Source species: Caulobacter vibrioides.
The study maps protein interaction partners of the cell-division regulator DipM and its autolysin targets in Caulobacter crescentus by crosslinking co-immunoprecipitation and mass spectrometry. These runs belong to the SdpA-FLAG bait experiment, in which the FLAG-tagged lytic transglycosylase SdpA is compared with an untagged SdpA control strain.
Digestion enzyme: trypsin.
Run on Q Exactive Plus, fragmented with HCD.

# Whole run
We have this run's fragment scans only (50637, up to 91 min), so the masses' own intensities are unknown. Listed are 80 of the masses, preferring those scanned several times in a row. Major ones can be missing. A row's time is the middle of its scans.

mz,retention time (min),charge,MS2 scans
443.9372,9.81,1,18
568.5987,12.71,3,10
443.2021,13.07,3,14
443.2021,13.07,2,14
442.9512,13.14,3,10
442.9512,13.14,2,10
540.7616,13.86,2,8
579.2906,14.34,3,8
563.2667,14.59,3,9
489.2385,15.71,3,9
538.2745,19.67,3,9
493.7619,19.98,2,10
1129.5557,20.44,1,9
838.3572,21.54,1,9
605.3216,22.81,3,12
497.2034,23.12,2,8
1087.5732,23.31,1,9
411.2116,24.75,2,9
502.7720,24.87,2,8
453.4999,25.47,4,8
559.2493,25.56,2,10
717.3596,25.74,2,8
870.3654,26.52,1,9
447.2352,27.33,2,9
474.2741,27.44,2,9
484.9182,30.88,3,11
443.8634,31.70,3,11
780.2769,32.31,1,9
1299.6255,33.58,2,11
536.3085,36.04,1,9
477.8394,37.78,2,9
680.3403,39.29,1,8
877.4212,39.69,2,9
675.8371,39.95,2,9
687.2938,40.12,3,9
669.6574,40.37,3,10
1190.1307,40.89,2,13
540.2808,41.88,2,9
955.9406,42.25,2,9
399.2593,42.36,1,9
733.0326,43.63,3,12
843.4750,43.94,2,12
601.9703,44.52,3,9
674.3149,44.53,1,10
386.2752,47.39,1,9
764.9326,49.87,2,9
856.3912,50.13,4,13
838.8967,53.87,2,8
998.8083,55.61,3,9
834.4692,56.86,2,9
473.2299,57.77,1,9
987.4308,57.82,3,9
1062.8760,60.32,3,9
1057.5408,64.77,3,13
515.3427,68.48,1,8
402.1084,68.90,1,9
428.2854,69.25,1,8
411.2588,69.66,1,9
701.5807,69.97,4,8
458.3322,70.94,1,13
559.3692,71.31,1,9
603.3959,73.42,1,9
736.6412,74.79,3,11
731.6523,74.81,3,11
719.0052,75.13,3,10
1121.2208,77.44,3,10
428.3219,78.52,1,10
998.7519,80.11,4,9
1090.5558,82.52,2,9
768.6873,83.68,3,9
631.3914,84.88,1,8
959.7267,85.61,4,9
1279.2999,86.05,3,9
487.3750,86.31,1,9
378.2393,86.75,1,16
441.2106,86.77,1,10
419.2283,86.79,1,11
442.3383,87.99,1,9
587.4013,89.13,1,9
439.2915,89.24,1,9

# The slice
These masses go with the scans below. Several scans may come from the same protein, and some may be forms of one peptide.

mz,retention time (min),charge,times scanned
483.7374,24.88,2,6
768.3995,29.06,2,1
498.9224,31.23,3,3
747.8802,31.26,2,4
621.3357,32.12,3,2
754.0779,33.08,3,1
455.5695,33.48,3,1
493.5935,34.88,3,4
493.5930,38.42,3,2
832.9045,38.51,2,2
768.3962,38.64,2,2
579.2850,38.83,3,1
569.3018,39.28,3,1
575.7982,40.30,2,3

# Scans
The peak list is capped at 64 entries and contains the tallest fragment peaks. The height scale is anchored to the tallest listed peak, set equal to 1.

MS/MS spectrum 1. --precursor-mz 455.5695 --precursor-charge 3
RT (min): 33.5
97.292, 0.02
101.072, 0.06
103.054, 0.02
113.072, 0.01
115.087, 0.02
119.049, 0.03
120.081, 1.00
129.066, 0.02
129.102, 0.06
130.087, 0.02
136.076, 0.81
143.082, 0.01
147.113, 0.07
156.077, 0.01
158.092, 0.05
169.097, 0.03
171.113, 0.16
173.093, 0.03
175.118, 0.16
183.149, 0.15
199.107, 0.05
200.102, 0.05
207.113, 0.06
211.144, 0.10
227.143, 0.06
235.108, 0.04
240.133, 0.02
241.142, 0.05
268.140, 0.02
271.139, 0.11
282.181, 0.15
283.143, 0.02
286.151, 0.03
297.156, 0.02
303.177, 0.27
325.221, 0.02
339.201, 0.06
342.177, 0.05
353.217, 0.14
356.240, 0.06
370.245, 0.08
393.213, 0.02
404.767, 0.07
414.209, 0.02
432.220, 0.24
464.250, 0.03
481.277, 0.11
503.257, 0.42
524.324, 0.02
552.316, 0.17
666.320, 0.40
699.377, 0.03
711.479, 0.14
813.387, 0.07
Peak identities:
y1 175.118
y3 303.177
y4 432.220
y5 503.257
y6 666.320
y7 813.387
b2 211.144
b3 282.181
b4 353.217
b5 481.277
b6 552.316
b7 699.377
y1-NH3 158.092
y3-NH3 286.151
y4-H2O 414.209
b5-NH3 464.250
a2 183.149
a4 325.221
int(AA-CO) 115.087
int(GA) 129.066
int(AA) 143.082
int(AQ) 200.102
int(YA-CO) 207.113
int(YA) 235.108
int(AAQ) 271.139
int(AAQA) 342.177
immonium Q 101.072
immonium F 120.081
immonium Y 136.076
Rank 1: PIAAQAFYAEGAR (prob. 99%)

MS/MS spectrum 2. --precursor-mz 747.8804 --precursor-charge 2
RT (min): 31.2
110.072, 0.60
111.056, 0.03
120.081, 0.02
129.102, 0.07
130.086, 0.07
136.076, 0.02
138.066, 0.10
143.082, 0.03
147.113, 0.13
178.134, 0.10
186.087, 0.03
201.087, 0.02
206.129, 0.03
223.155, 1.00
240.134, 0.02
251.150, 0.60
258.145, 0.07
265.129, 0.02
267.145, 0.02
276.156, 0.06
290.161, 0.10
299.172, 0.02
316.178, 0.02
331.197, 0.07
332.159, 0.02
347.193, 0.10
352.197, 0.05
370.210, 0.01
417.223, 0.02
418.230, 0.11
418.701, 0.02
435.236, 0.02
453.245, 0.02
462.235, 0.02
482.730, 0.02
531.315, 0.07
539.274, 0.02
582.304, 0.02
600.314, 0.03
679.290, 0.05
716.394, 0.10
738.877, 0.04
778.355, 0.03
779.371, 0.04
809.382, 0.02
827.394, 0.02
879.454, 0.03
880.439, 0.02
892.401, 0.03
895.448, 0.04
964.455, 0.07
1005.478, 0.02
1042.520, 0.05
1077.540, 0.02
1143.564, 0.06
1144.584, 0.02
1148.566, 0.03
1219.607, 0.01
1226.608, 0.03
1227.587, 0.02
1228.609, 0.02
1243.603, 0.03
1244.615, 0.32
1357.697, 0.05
Peak identities: no ion series assigned
Rank 1: no reliable match

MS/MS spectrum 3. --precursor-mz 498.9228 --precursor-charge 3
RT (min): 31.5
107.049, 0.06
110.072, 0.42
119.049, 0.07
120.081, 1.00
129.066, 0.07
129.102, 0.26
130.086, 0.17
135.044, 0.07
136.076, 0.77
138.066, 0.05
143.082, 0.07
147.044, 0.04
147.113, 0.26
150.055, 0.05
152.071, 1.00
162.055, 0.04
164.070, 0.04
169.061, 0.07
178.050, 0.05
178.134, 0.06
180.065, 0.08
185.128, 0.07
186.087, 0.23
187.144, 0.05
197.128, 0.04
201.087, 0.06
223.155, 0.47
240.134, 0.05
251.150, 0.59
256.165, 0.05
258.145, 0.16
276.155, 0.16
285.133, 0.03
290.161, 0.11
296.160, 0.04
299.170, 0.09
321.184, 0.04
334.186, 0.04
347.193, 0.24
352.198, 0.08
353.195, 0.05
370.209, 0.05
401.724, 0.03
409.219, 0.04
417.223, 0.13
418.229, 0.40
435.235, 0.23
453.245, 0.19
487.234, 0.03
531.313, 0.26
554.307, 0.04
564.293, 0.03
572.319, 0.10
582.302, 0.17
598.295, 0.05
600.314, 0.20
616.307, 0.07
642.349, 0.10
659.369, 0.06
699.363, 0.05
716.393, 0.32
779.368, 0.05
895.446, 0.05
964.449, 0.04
Peak identities: no ion series assigned
Rank 1: none found

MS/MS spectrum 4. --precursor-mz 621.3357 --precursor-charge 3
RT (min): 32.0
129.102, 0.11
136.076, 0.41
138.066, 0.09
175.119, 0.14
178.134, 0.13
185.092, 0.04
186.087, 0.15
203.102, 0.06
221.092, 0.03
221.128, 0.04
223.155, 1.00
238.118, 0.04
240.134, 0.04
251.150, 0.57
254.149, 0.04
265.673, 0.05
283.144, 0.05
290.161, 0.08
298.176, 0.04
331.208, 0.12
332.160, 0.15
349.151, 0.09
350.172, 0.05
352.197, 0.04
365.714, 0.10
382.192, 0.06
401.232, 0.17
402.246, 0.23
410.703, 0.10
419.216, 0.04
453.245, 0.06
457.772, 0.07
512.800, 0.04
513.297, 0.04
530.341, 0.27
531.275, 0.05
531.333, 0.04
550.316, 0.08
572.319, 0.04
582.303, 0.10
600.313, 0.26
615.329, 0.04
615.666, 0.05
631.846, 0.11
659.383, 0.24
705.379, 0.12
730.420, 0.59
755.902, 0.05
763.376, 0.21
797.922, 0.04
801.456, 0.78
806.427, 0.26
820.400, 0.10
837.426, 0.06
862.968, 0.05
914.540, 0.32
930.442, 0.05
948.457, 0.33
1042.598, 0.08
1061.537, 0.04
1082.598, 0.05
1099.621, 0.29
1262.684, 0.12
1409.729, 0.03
Peak identities:
y1 175.119
y3 331.208
y4 402.246
y5 530.341
y5^2+ 265.673
y6 659.383
y7 730.420
y7^2+ 365.714
y8 801.456
y8^2+ 401.232
y9 914.540
y9^2+ 457.772
y10 1042.598
y11 1099.621
y11^2+ 550.316
y12 1262.684
y12^2+ 631.846
y13^2+ 705.379
y14^2+ 755.902
y15^2+ 806.427
y16^2+ 862.968
b2 251.150
b3 352.197
b4 453.245
b5 600.313
b6 763.376
b6^2+ 382.192
b7 820.400
b7^2+ 410.703
b8 948.457
b9 1061.537
b9^2+ 531.275
y10-H2O^2+ 512.800
y11-NH3 1082.598
b5-H2O 582.303
b8-H2O 930.442
a2 223.155
a5 572.319
p-H2O^3+ 615.329
int(TT-H2O) 185.092
int(GQ) 186.087
int(TT) 203.102
int(YG) 221.092
int(TTF-H2O) 332.160
int(YGQ) 349.151
int(TTF) 350.172
immonium Y 136.076
y10-H2O^2+ iso1 513.297
p-H2O^3+ iso1 615.666
Rank 1: HITTFYGQLAAEKAGVR (prob. 99%)

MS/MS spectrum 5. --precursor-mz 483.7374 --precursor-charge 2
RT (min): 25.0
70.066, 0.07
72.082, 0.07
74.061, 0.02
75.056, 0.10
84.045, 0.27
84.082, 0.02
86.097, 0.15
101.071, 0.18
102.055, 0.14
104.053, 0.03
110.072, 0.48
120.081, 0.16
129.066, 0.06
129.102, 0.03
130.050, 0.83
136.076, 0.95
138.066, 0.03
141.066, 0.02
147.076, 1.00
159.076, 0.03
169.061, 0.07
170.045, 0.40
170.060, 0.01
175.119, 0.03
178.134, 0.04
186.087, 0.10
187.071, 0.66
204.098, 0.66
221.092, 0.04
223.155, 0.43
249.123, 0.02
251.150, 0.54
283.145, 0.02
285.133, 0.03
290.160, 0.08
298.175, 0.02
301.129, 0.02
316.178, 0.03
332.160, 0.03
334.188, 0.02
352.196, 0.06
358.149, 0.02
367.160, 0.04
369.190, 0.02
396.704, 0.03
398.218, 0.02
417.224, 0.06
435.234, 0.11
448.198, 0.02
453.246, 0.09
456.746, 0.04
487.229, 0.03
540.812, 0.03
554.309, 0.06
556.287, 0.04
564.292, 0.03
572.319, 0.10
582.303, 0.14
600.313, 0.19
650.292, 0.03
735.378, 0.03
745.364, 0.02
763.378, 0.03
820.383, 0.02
Compared with scan 4, this peptide measures about 895.53 Da lighter. The peaks in common include that scan's b2, b3, b4, b5 and b6. Shifted by that mass: that scan's y10 to 147.076 (y1 here), y11 to 204.098 (y2 here), y12 to 367.160 (y3 here).
Peak identities:
y1 147.076
y2 204.098
y3 367.160
b2 251.150
b3 352.196
b4 453.246
b5 600.313
b6 763.378
y1-H2O 129.066
y1-NH3 130.050
y2-H2O 186.087
y2-NH3 187.071
b3-H2O 334.188
b4-H2O 435.234
b5-H2O 582.303
b6-H2O 745.364
a2 223.155
a5 572.319
a6 735.378
int(YG) 221.092
int(TF) 249.123
immonium T 74.061
immonium Q-NH3 84.045
immonium L/I 86.097
immonium Q 101.071
immonium H 110.072
immonium F 120.081
immonium Y 136.076
Rank 1: HITTFYGQ (prob. 99%)

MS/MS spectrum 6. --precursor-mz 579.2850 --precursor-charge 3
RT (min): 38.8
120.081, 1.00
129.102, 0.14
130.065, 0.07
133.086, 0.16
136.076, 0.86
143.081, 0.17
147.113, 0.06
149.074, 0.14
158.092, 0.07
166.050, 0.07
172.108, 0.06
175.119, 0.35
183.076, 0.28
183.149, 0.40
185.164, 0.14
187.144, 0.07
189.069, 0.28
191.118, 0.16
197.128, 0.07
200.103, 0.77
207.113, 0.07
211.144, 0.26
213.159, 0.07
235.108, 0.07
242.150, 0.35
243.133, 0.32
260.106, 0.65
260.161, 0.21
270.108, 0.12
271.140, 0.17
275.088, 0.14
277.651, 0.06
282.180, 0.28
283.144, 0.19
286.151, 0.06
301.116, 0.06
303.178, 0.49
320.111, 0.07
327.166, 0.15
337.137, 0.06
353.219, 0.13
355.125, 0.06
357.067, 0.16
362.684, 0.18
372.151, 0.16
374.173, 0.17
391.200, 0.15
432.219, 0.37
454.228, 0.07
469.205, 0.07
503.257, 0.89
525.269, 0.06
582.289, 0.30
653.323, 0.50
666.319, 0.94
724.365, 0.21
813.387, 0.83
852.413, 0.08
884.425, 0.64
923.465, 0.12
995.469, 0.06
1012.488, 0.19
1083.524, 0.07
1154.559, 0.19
Against scan 1, the neutral mass is about 371.15 Da heavier. Shared peaks include scan 1's y1, y3, y4, y5, y6 and y7. Shifted by that mass: scan 1's b2 to 582.289 (b6 here), b3 to 653.323 (b7 here), b4 to 724.365 (b8 here), b5 to 852.413 (b9 here), b6 to 923.465 (b10 here).
Peak identities:
y1 175.119
y3 303.178
y4 432.219
y5 503.257
y6 666.319
y7 813.387
y8 884.425
y9 1012.488
y10 1083.524
y11 1154.559
b2 200.103
b4 372.151
b5 469.205
b6 582.289
b7 653.323
b8 724.365
b9 852.413
b10 923.465
y1-NH3 158.092
y3-NH3 286.151
y9-NH3 995.469
b2-NH3 183.076
b4-NH3 355.125
a2 172.108
int(AA) 143.081
int(PI-CO) 183.149
int(YA-CO) 207.113
int(PI) 211.144
int(YA) 235.108
int(GDP) 270.108
int(AAQ) 271.140
int(PIA) 282.180
int(QGD) 301.116
int(PIAA) 353.219
immonium F 120.081
immonium Y 136.076
Rank 1: AQGDPIAAQAFYAEGAR (prob. 99%)

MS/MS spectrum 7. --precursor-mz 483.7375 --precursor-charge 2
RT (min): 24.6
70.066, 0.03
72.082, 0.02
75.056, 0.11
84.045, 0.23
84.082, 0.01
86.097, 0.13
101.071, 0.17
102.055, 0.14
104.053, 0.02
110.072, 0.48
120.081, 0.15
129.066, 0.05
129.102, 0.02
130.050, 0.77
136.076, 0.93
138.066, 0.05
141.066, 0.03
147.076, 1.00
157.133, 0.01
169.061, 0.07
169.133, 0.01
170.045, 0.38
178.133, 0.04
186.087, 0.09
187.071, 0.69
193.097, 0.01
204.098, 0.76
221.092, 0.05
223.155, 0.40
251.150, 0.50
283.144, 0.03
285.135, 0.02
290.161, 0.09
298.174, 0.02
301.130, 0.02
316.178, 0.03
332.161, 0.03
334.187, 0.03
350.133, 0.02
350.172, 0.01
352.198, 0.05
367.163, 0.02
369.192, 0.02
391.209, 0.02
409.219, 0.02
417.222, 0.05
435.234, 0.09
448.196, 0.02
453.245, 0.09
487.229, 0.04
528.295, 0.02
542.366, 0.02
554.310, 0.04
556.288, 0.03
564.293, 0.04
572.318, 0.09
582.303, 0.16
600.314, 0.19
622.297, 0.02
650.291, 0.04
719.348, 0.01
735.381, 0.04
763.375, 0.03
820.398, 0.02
Same precursor as scan 5 and at about the same time. The peaks in common include that scan's b2, b3, b4, b5, b6, y1, y2 and y3.
Peak identities:
y1 147.076
y2 204.098
y3 367.163
b2 251.150
b3 352.198
b4 453.245
b5 600.314
b6 763.375
b7 820.398
y1-H2O 129.066
y1-NH3 130.050
y2-H2O 186.087
y2-NH3 187.071
y3-NH3 350.133
b3-H2O 334.187
b4-H2O 435.234
b5-H2O 582.303
a2 223.155
a5 572.318
a6 735.381
int(YG-CO) 193.097
int(YG) 221.092
int(TTF-H2O) 332.161
int(TTF) 350.172
immonium Q-NH3 84.045
immonium L/I 86.097
immonium Q 101.071
immonium H 110.072
immonium F 120.081
immonium Y 136.076
Rank 1: HITTFYGQ (prob. 99%)

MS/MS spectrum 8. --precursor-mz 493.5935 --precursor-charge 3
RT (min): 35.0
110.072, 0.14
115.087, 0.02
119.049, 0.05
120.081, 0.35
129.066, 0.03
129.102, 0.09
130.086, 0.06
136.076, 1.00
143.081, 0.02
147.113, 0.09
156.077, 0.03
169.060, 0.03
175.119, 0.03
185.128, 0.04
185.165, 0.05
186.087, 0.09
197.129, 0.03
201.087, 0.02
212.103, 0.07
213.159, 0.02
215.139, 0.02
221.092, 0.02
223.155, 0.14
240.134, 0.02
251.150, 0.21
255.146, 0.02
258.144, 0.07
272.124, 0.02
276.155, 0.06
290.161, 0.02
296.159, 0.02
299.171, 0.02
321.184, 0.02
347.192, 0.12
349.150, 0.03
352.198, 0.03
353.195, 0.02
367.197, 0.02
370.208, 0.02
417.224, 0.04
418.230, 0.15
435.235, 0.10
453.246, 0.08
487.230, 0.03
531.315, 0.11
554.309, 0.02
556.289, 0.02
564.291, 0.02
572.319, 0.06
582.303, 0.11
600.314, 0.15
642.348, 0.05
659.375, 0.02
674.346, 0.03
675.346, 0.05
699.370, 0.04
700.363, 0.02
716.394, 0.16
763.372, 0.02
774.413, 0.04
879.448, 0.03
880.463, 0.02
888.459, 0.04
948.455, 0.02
Against scan 4, this peptide measures about 383.23 Da lighter. The peaks in common include scan 4's b2, b3, b4, b5, b6 and b8. Shifted by that mass: scan 4's y5 to 147.113 (y1 here), y6 to 276.155 (y2 here), y7 to 347.192 (y3 here), y8 to 418.230 (y4 here), y9 to 531.315 (y5 here).
Peak identities:
y1 147.113
y2 276.155
y3 347.192
y4 418.230
y5 531.315
y6 659.375
y7 716.394
y8 879.448
y10^2+ 564.291
b2 251.150
b3 352.198
b4 453.246
b5 600.314
b6 763.372
b8 948.455
y1-H2O 129.102
y1-NH3 130.086
y2-H2O 258.144
y6-NH3 642.348
y6-H2O^2+ 321.184
y7-NH3 699.370
b4-H2O 435.235
b5-H2O 582.303
a2 223.155
a5 572.319
int(AA-CO) 115.087
int(AA) 143.081
int(LA) 185.128
int(GQ) 186.087
int(IT-H2O) 197.129
int(AE) 201.087
int(IT) 215.139
int(YG) 221.092
int(AAE) 272.124
int(GQL) 299.171
int(YGQ) 349.150
int(GQLA) 370.208
immonium H 110.072
immonium F 120.081
immonium Y 136.076
Rank 1: HITTFYGQLAAEK (prob. 99%)

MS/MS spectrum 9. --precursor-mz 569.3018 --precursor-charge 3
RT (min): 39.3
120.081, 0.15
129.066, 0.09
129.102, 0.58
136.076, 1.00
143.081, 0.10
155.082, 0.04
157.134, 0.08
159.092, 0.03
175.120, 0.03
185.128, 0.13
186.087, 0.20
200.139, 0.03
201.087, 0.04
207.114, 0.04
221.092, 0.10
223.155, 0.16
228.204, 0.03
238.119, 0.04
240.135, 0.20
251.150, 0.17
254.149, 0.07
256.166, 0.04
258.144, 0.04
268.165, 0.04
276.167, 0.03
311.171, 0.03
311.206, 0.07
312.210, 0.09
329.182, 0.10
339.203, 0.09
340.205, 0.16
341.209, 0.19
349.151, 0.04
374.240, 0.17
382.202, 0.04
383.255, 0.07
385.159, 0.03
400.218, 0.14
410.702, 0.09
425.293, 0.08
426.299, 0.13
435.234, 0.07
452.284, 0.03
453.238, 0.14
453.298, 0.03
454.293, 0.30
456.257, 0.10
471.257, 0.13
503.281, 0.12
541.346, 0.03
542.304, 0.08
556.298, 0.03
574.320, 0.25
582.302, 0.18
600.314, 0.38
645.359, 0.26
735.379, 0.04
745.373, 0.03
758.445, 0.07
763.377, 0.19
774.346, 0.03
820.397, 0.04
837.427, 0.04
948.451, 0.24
Relative to scan 4, this peptide measures about 156.10 Da lighter. Recurring here: that scan's b2, b5, b6, b7, b7^2+ and b8. Moved by the same mass: scan 4's y5 to 374.240 (y4 here), y6 to 503.281 (y5 here), y7 to 574.320 (y6 here), y8 to 645.359 (y7 here), y9 to 758.445 (y8 here).
Peak identities:
y4 374.240
y5 503.281
y6 574.320
y7 645.359
y8 758.445
b2 251.150
b5 600.314
b6 763.377
b7 820.397
b7^2+ 410.702
b8 948.451
b4-H2O 435.234
b5-H2O 582.302
b6-H2O 745.373
a2 223.155
a6 735.379
int(AG) 129.066
int(AA) 143.081
int(LA-CO) 157.134
int(LA) 185.128
int(GQ) 186.087
int(KA) 200.139
int(AE) 201.087
int(YG) 221.092
int(EK-H2O) 240.135
int(LAA) 256.166
int(EK) 258.144
int(AEK-H2O) 311.171
int(AEK) 329.182
int(YGQ) 349.151
int(AAEK) 400.218
immonium F 120.081
immonium Y 136.076
Rank 1: HITTFYGQLAAEKAGV (prob. 99%)

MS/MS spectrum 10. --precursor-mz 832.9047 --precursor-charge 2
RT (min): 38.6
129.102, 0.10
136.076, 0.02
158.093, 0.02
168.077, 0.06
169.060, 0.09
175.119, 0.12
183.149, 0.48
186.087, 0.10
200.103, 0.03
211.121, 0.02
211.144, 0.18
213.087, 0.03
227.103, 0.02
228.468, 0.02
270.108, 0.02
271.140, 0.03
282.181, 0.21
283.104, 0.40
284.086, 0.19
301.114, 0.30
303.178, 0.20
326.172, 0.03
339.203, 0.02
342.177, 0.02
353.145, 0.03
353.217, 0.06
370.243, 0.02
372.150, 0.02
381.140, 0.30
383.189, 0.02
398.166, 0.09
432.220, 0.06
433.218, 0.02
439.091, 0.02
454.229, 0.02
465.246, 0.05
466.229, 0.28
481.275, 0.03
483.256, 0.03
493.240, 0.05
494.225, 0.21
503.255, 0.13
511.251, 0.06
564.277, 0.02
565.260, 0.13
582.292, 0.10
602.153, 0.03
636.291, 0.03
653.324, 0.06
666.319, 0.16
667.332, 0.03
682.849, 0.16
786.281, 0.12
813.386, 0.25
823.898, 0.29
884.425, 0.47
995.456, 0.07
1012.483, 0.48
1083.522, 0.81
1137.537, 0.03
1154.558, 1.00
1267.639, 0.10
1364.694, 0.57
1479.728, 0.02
Against scan 6, this peptide measures about 71.04 Da lighter. The peaks in common include scan 6's y4, y5, y6, y7, y8, y9, y10 and y11. Shifted by that mass: scan 6's b4 to 301.114 (b3 here), b5 to 398.166 (b4 here), b6 to 511.251 (b5 here), b7 to 582.292 (b6 here), b8 to 653.324 (b7 here).
Peak identities:
y1 175.119
y3 303.178
y4 432.220
y5 503.255
y6 666.319
y7 813.386
y8 884.425
y9 1012.483
y10 1083.522
y11 1154.558
y12 1267.639
y13 1364.694
y13^2+ 682.849
y14 1479.728
b2 186.087
b3 301.114
b4 398.166
b5 511.251
b6 582.292
b7 653.324
y9-NH3 995.456
y11-NH3 1137.537
b2-H2O 168.077
b2-NH3 169.060
b3-H2O 283.104
b3-NH3 284.086
b4-NH3 381.140
b5-H2O 493.240
b5-NH3 494.225
b6-H2O 564.277
b6-NH3 565.260
a2 158.093
a5 483.256
p-H2O^2+ 823.898
int(PI-CO) 183.149
int(AQ) 200.103
int(PI) 211.144
int(DP) 213.087
int(GDP) 270.108
int(AAQ) 271.140
int(PIA) 282.181
int(DPI) 326.172
int(AAQA) 342.177
int(PIAA) 353.217
int(PIAAQ) 481.275
immonium Y 136.076
Rank 1: QGDPIAAQAFYAEGAR (prob. 99%)

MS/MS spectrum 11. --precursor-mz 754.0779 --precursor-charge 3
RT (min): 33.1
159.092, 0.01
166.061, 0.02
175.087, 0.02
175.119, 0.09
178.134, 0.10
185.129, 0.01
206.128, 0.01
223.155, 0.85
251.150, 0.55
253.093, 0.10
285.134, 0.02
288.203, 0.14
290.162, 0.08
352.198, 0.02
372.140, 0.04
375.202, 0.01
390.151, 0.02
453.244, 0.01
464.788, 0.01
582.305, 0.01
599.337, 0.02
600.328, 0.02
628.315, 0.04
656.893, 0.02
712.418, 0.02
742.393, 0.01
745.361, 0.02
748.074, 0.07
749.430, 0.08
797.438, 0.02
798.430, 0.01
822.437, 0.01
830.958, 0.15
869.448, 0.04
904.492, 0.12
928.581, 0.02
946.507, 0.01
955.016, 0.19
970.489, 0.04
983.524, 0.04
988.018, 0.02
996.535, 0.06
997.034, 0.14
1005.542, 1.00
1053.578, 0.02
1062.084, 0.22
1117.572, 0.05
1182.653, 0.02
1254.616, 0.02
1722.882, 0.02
Against scan 4, this peptide measures about 398.23 Da heavier. The peaks in common include scan 4's b2, b3, b4 and y1. Shifted by that mass, divided by the ion's charge: that scan's y5^2+ to 464.788 (y8^2+ here), y9^2+ to 656.893 (y12^2+ here), y11^2+ to 749.430 (y14^2+ here), y12^2+ to 830.958 (y15^2+ here), y13^2+ to 904.492 (y16^2+ here).
Peak identities:
y1 175.119
y2 288.203
y8^2+ 464.788
y12^2+ 656.893
y14^2+ 749.430
y15^2+ 830.958
y16^2+ 904.492
y17^2+ 955.016
y18^2+ 1005.542
y19^2+ 1062.084
b2 251.150
b3 352.198
b4 453.244
y6-NH3 712.418
y11-NH3 1182.653
y15-NH3^2+ 822.437
y17-NH3^2+ 946.507
y18-H2O^2+ 996.535
y18-NH3^2+ 997.034
y19-NH3^2+ 1053.578
b5-H2O 582.305
b6-H2O 745.361
a2 223.155
p-H2O^3+ 748.074
int(LA) 185.129
Rank 1: HITTFYGQLAAEKAGVREIR (prob. 99%)

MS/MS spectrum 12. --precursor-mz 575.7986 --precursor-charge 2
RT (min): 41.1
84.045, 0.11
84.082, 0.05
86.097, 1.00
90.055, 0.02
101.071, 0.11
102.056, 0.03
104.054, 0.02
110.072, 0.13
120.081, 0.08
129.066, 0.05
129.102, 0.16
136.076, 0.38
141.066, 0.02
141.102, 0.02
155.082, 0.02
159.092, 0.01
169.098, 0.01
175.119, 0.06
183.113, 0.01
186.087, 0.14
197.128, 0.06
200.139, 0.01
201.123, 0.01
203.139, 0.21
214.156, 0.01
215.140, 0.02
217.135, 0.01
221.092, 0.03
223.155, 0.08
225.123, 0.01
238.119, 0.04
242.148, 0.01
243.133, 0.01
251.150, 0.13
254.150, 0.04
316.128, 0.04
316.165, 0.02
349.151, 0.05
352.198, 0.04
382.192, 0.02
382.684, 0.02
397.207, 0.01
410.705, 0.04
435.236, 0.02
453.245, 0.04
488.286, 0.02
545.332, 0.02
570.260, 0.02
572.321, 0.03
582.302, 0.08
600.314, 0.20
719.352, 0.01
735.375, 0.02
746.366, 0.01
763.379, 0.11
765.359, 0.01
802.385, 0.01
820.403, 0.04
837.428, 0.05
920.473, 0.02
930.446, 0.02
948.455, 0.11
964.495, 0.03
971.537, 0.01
Compared with scan 7, this peptide measures about 184.12 Da heavier. Shared peaks include that scan's b2, b3, b4, b5, b6 and b7.
Peak identities:
y1 90.055
y2 203.139
b2 251.150
b3 352.198
b4 453.245
b5 600.314
b6 763.379
b6^2+ 382.192
b7 820.403
b7^2+ 410.705
b8 948.455
b4-H2O 435.236
b5-H2O 582.302
b7-H2O 802.385
b8-H2O 930.446
a2 223.155
a5 572.321
int(GQ) 186.087
int(IT-H2O) 197.128
int(QL-CO) 214.156
int(IT) 215.140
int(YG) 221.092
int(QL) 242.148
int(YGQ) 349.151
immonium Q-NH3 84.045
immonium L/I 86.097
immonium Q 101.071
immonium H 110.072
immonium F 120.081
immonium Y 136.076
Rank 1: HITTFYGQLA (prob. 99%)

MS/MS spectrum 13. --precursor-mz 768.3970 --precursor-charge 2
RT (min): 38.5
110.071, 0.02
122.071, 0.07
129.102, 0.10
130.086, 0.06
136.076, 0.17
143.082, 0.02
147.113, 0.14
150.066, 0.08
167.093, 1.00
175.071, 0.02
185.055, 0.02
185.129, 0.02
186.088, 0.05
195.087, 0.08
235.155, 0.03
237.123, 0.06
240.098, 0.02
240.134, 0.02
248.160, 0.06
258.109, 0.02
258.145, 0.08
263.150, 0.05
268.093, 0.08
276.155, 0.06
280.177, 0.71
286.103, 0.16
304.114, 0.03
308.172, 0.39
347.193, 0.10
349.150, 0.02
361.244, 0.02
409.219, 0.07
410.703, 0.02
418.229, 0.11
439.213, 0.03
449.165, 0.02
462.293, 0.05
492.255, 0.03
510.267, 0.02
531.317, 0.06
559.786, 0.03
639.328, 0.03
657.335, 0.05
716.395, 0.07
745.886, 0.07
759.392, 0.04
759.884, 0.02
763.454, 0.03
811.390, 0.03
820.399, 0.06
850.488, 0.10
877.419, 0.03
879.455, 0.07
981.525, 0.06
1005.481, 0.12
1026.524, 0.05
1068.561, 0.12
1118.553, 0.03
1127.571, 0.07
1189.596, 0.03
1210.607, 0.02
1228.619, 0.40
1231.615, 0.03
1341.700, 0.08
Compared with scan 8, this peptide measures about 57.02 Da heavier. The peaks in common include that scan's y1, y2, y3, y4, y5, y7 and y8. Shifted by that mass: scan 8's b2 to 308.172, b3 to 409.219, b4 to 510.267, b5 to 657.335, b6 to 820.399.
Peak identities:
y1 147.113
y2 276.155
y3 347.193
y4 418.229
y5 531.317
y7 716.395
y8 879.455
y9 1026.524
y10 1127.571
y11 1228.619
y12 1341.700
b2 308.172
b3 409.219
b4 510.267
b5 657.335
b6 820.399
b6^2+ 410.703
b7 877.419
b7^2+ 439.213
b8 1005.481
b9 1118.553
b9^2+ 559.786
b10 1189.596
y1-H2O 129.102
y1-NH3 130.086
y2-H2O 258.145
y11-H2O 1210.607
b4-H2O 492.255
b5-H2O 639.328
a1 167.093
a2 280.177
p-H2O^2+ 759.392
p-NH3^2+ 759.884
int(AA) 143.082
int(LA) 185.129
int(GQ) 186.088
int(YGQ) 349.150
immonium H 110.071
immonium Y 136.076
Rank 1: H[+57.0215]ITTFYGQLAAEK (prob. 70%); alternatively [+57.0215]-HITTFYGQLAAEK (prob. 20%)
Too few site-determining ions to place the modification firmly.

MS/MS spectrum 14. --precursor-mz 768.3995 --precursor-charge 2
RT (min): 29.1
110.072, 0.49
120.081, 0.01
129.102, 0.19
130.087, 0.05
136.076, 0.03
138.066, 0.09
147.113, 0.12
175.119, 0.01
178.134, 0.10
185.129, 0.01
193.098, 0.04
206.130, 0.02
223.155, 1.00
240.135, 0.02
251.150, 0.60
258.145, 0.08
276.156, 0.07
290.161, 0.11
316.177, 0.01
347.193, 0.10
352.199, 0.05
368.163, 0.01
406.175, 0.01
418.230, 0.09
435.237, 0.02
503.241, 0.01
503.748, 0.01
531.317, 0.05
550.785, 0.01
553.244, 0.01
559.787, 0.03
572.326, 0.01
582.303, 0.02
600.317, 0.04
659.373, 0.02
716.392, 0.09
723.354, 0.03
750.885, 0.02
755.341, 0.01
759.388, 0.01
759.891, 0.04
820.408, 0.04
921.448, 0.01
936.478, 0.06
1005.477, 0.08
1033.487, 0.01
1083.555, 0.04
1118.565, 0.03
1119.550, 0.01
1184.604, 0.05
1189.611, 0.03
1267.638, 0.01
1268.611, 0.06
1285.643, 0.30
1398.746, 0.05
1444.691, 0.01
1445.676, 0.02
Peak identities: no ion series assigned
Rank 1: unassigned

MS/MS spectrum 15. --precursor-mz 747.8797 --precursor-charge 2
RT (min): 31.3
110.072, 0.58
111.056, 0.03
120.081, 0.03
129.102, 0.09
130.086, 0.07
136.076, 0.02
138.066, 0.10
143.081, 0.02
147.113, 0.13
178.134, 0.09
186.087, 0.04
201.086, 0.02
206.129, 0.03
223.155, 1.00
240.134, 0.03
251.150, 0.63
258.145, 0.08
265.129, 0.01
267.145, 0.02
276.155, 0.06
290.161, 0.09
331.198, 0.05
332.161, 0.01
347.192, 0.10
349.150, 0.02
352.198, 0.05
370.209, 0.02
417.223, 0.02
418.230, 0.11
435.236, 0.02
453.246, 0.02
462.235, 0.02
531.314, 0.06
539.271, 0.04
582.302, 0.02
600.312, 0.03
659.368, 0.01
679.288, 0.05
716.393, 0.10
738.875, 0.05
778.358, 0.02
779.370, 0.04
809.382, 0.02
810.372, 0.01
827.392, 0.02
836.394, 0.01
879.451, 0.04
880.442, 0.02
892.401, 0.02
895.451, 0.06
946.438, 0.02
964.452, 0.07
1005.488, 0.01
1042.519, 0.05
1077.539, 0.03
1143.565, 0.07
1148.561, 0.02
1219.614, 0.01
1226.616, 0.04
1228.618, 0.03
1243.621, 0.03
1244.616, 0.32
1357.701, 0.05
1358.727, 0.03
Peak identities: no ion series assigned
Rank 1: no peptide assigned

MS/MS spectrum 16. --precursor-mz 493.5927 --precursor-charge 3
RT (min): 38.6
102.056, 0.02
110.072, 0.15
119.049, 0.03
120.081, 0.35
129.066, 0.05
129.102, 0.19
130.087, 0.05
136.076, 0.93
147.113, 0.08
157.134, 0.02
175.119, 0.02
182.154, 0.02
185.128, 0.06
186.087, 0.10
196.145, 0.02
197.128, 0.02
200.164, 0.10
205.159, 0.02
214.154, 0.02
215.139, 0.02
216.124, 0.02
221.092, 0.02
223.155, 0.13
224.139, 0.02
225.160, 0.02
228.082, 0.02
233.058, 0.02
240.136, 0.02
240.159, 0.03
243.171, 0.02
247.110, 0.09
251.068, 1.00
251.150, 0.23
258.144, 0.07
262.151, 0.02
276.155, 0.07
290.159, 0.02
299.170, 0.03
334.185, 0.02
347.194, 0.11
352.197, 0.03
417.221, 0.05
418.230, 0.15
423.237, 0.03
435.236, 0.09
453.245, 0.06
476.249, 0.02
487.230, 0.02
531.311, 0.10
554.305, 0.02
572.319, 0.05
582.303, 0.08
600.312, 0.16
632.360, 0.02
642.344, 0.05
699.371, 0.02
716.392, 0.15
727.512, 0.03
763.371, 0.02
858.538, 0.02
Same precursor as scan 8, but 4 min later. Recurring here: scan 8's b5, b6, y1, y2, y3, y4, y5 and y7.
Peak identities:
y1 147.113
y2 276.155
y3 347.194
y4 418.230
y5 531.311
y7 716.392
b2 251.150
b3 352.197
b4 453.245
b5 600.312
b6 763.371
y1-H2O 129.102
y1-NH3 130.087
y2-H2O 258.144
y6-NH3 642.344
y7-NH3 699.371
b3-H2O 334.185
b4-H2O 435.236
b5-H2O 582.303
a2 223.155
a5 572.319
int(LA-CO) 157.134
int(LA) 185.128
int(GQ) 186.087
int(IT-H2O) 197.128
int(IT) 215.139
int(YG) 221.092
int(GQL) 299.170
immonium E 102.056
immonium H 110.072
immonium F 120.081
immonium Y 136.076
Rank 1: HITTFYGQLAAEK (prob. 99%)

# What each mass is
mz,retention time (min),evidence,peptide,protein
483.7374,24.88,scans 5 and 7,HITTFYGQ,sdpA
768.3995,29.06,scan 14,no label,-
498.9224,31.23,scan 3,no label,-
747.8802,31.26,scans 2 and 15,no label,-
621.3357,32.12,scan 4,HITTFYGQLAAEKAGVR,sdpA
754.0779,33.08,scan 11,HITTFYGQLAAEKAGVREIR,sdpA
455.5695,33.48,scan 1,PIAAQAFYAEGAR,sdpA
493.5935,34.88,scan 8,HITTFYGQLAAEK,sdpA
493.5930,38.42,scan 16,HITTFYGQLAAEK,sdpA
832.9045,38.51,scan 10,QGDPIAAQAFYAEGAR,sdpA
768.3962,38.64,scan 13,H[+57.0215]ITTFYGQLAAEK (site uncertain),sdpA
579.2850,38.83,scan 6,AQGDPIAAQAFYAEGAR,sdpA
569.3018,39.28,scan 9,HITTFYGQLAAEKAGV,sdpA
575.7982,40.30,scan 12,HITTFYGQLA,sdpA

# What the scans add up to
- Scans 1, 4, 5, 6, 7, 8, 9, 10, 11, 12, 13 and 16: 9 peptides of Soluble lytic murein transglycosylase SdpA (sdpA, A0A0H3C7P1). These scans cover residues 389-425 of its 699 residues.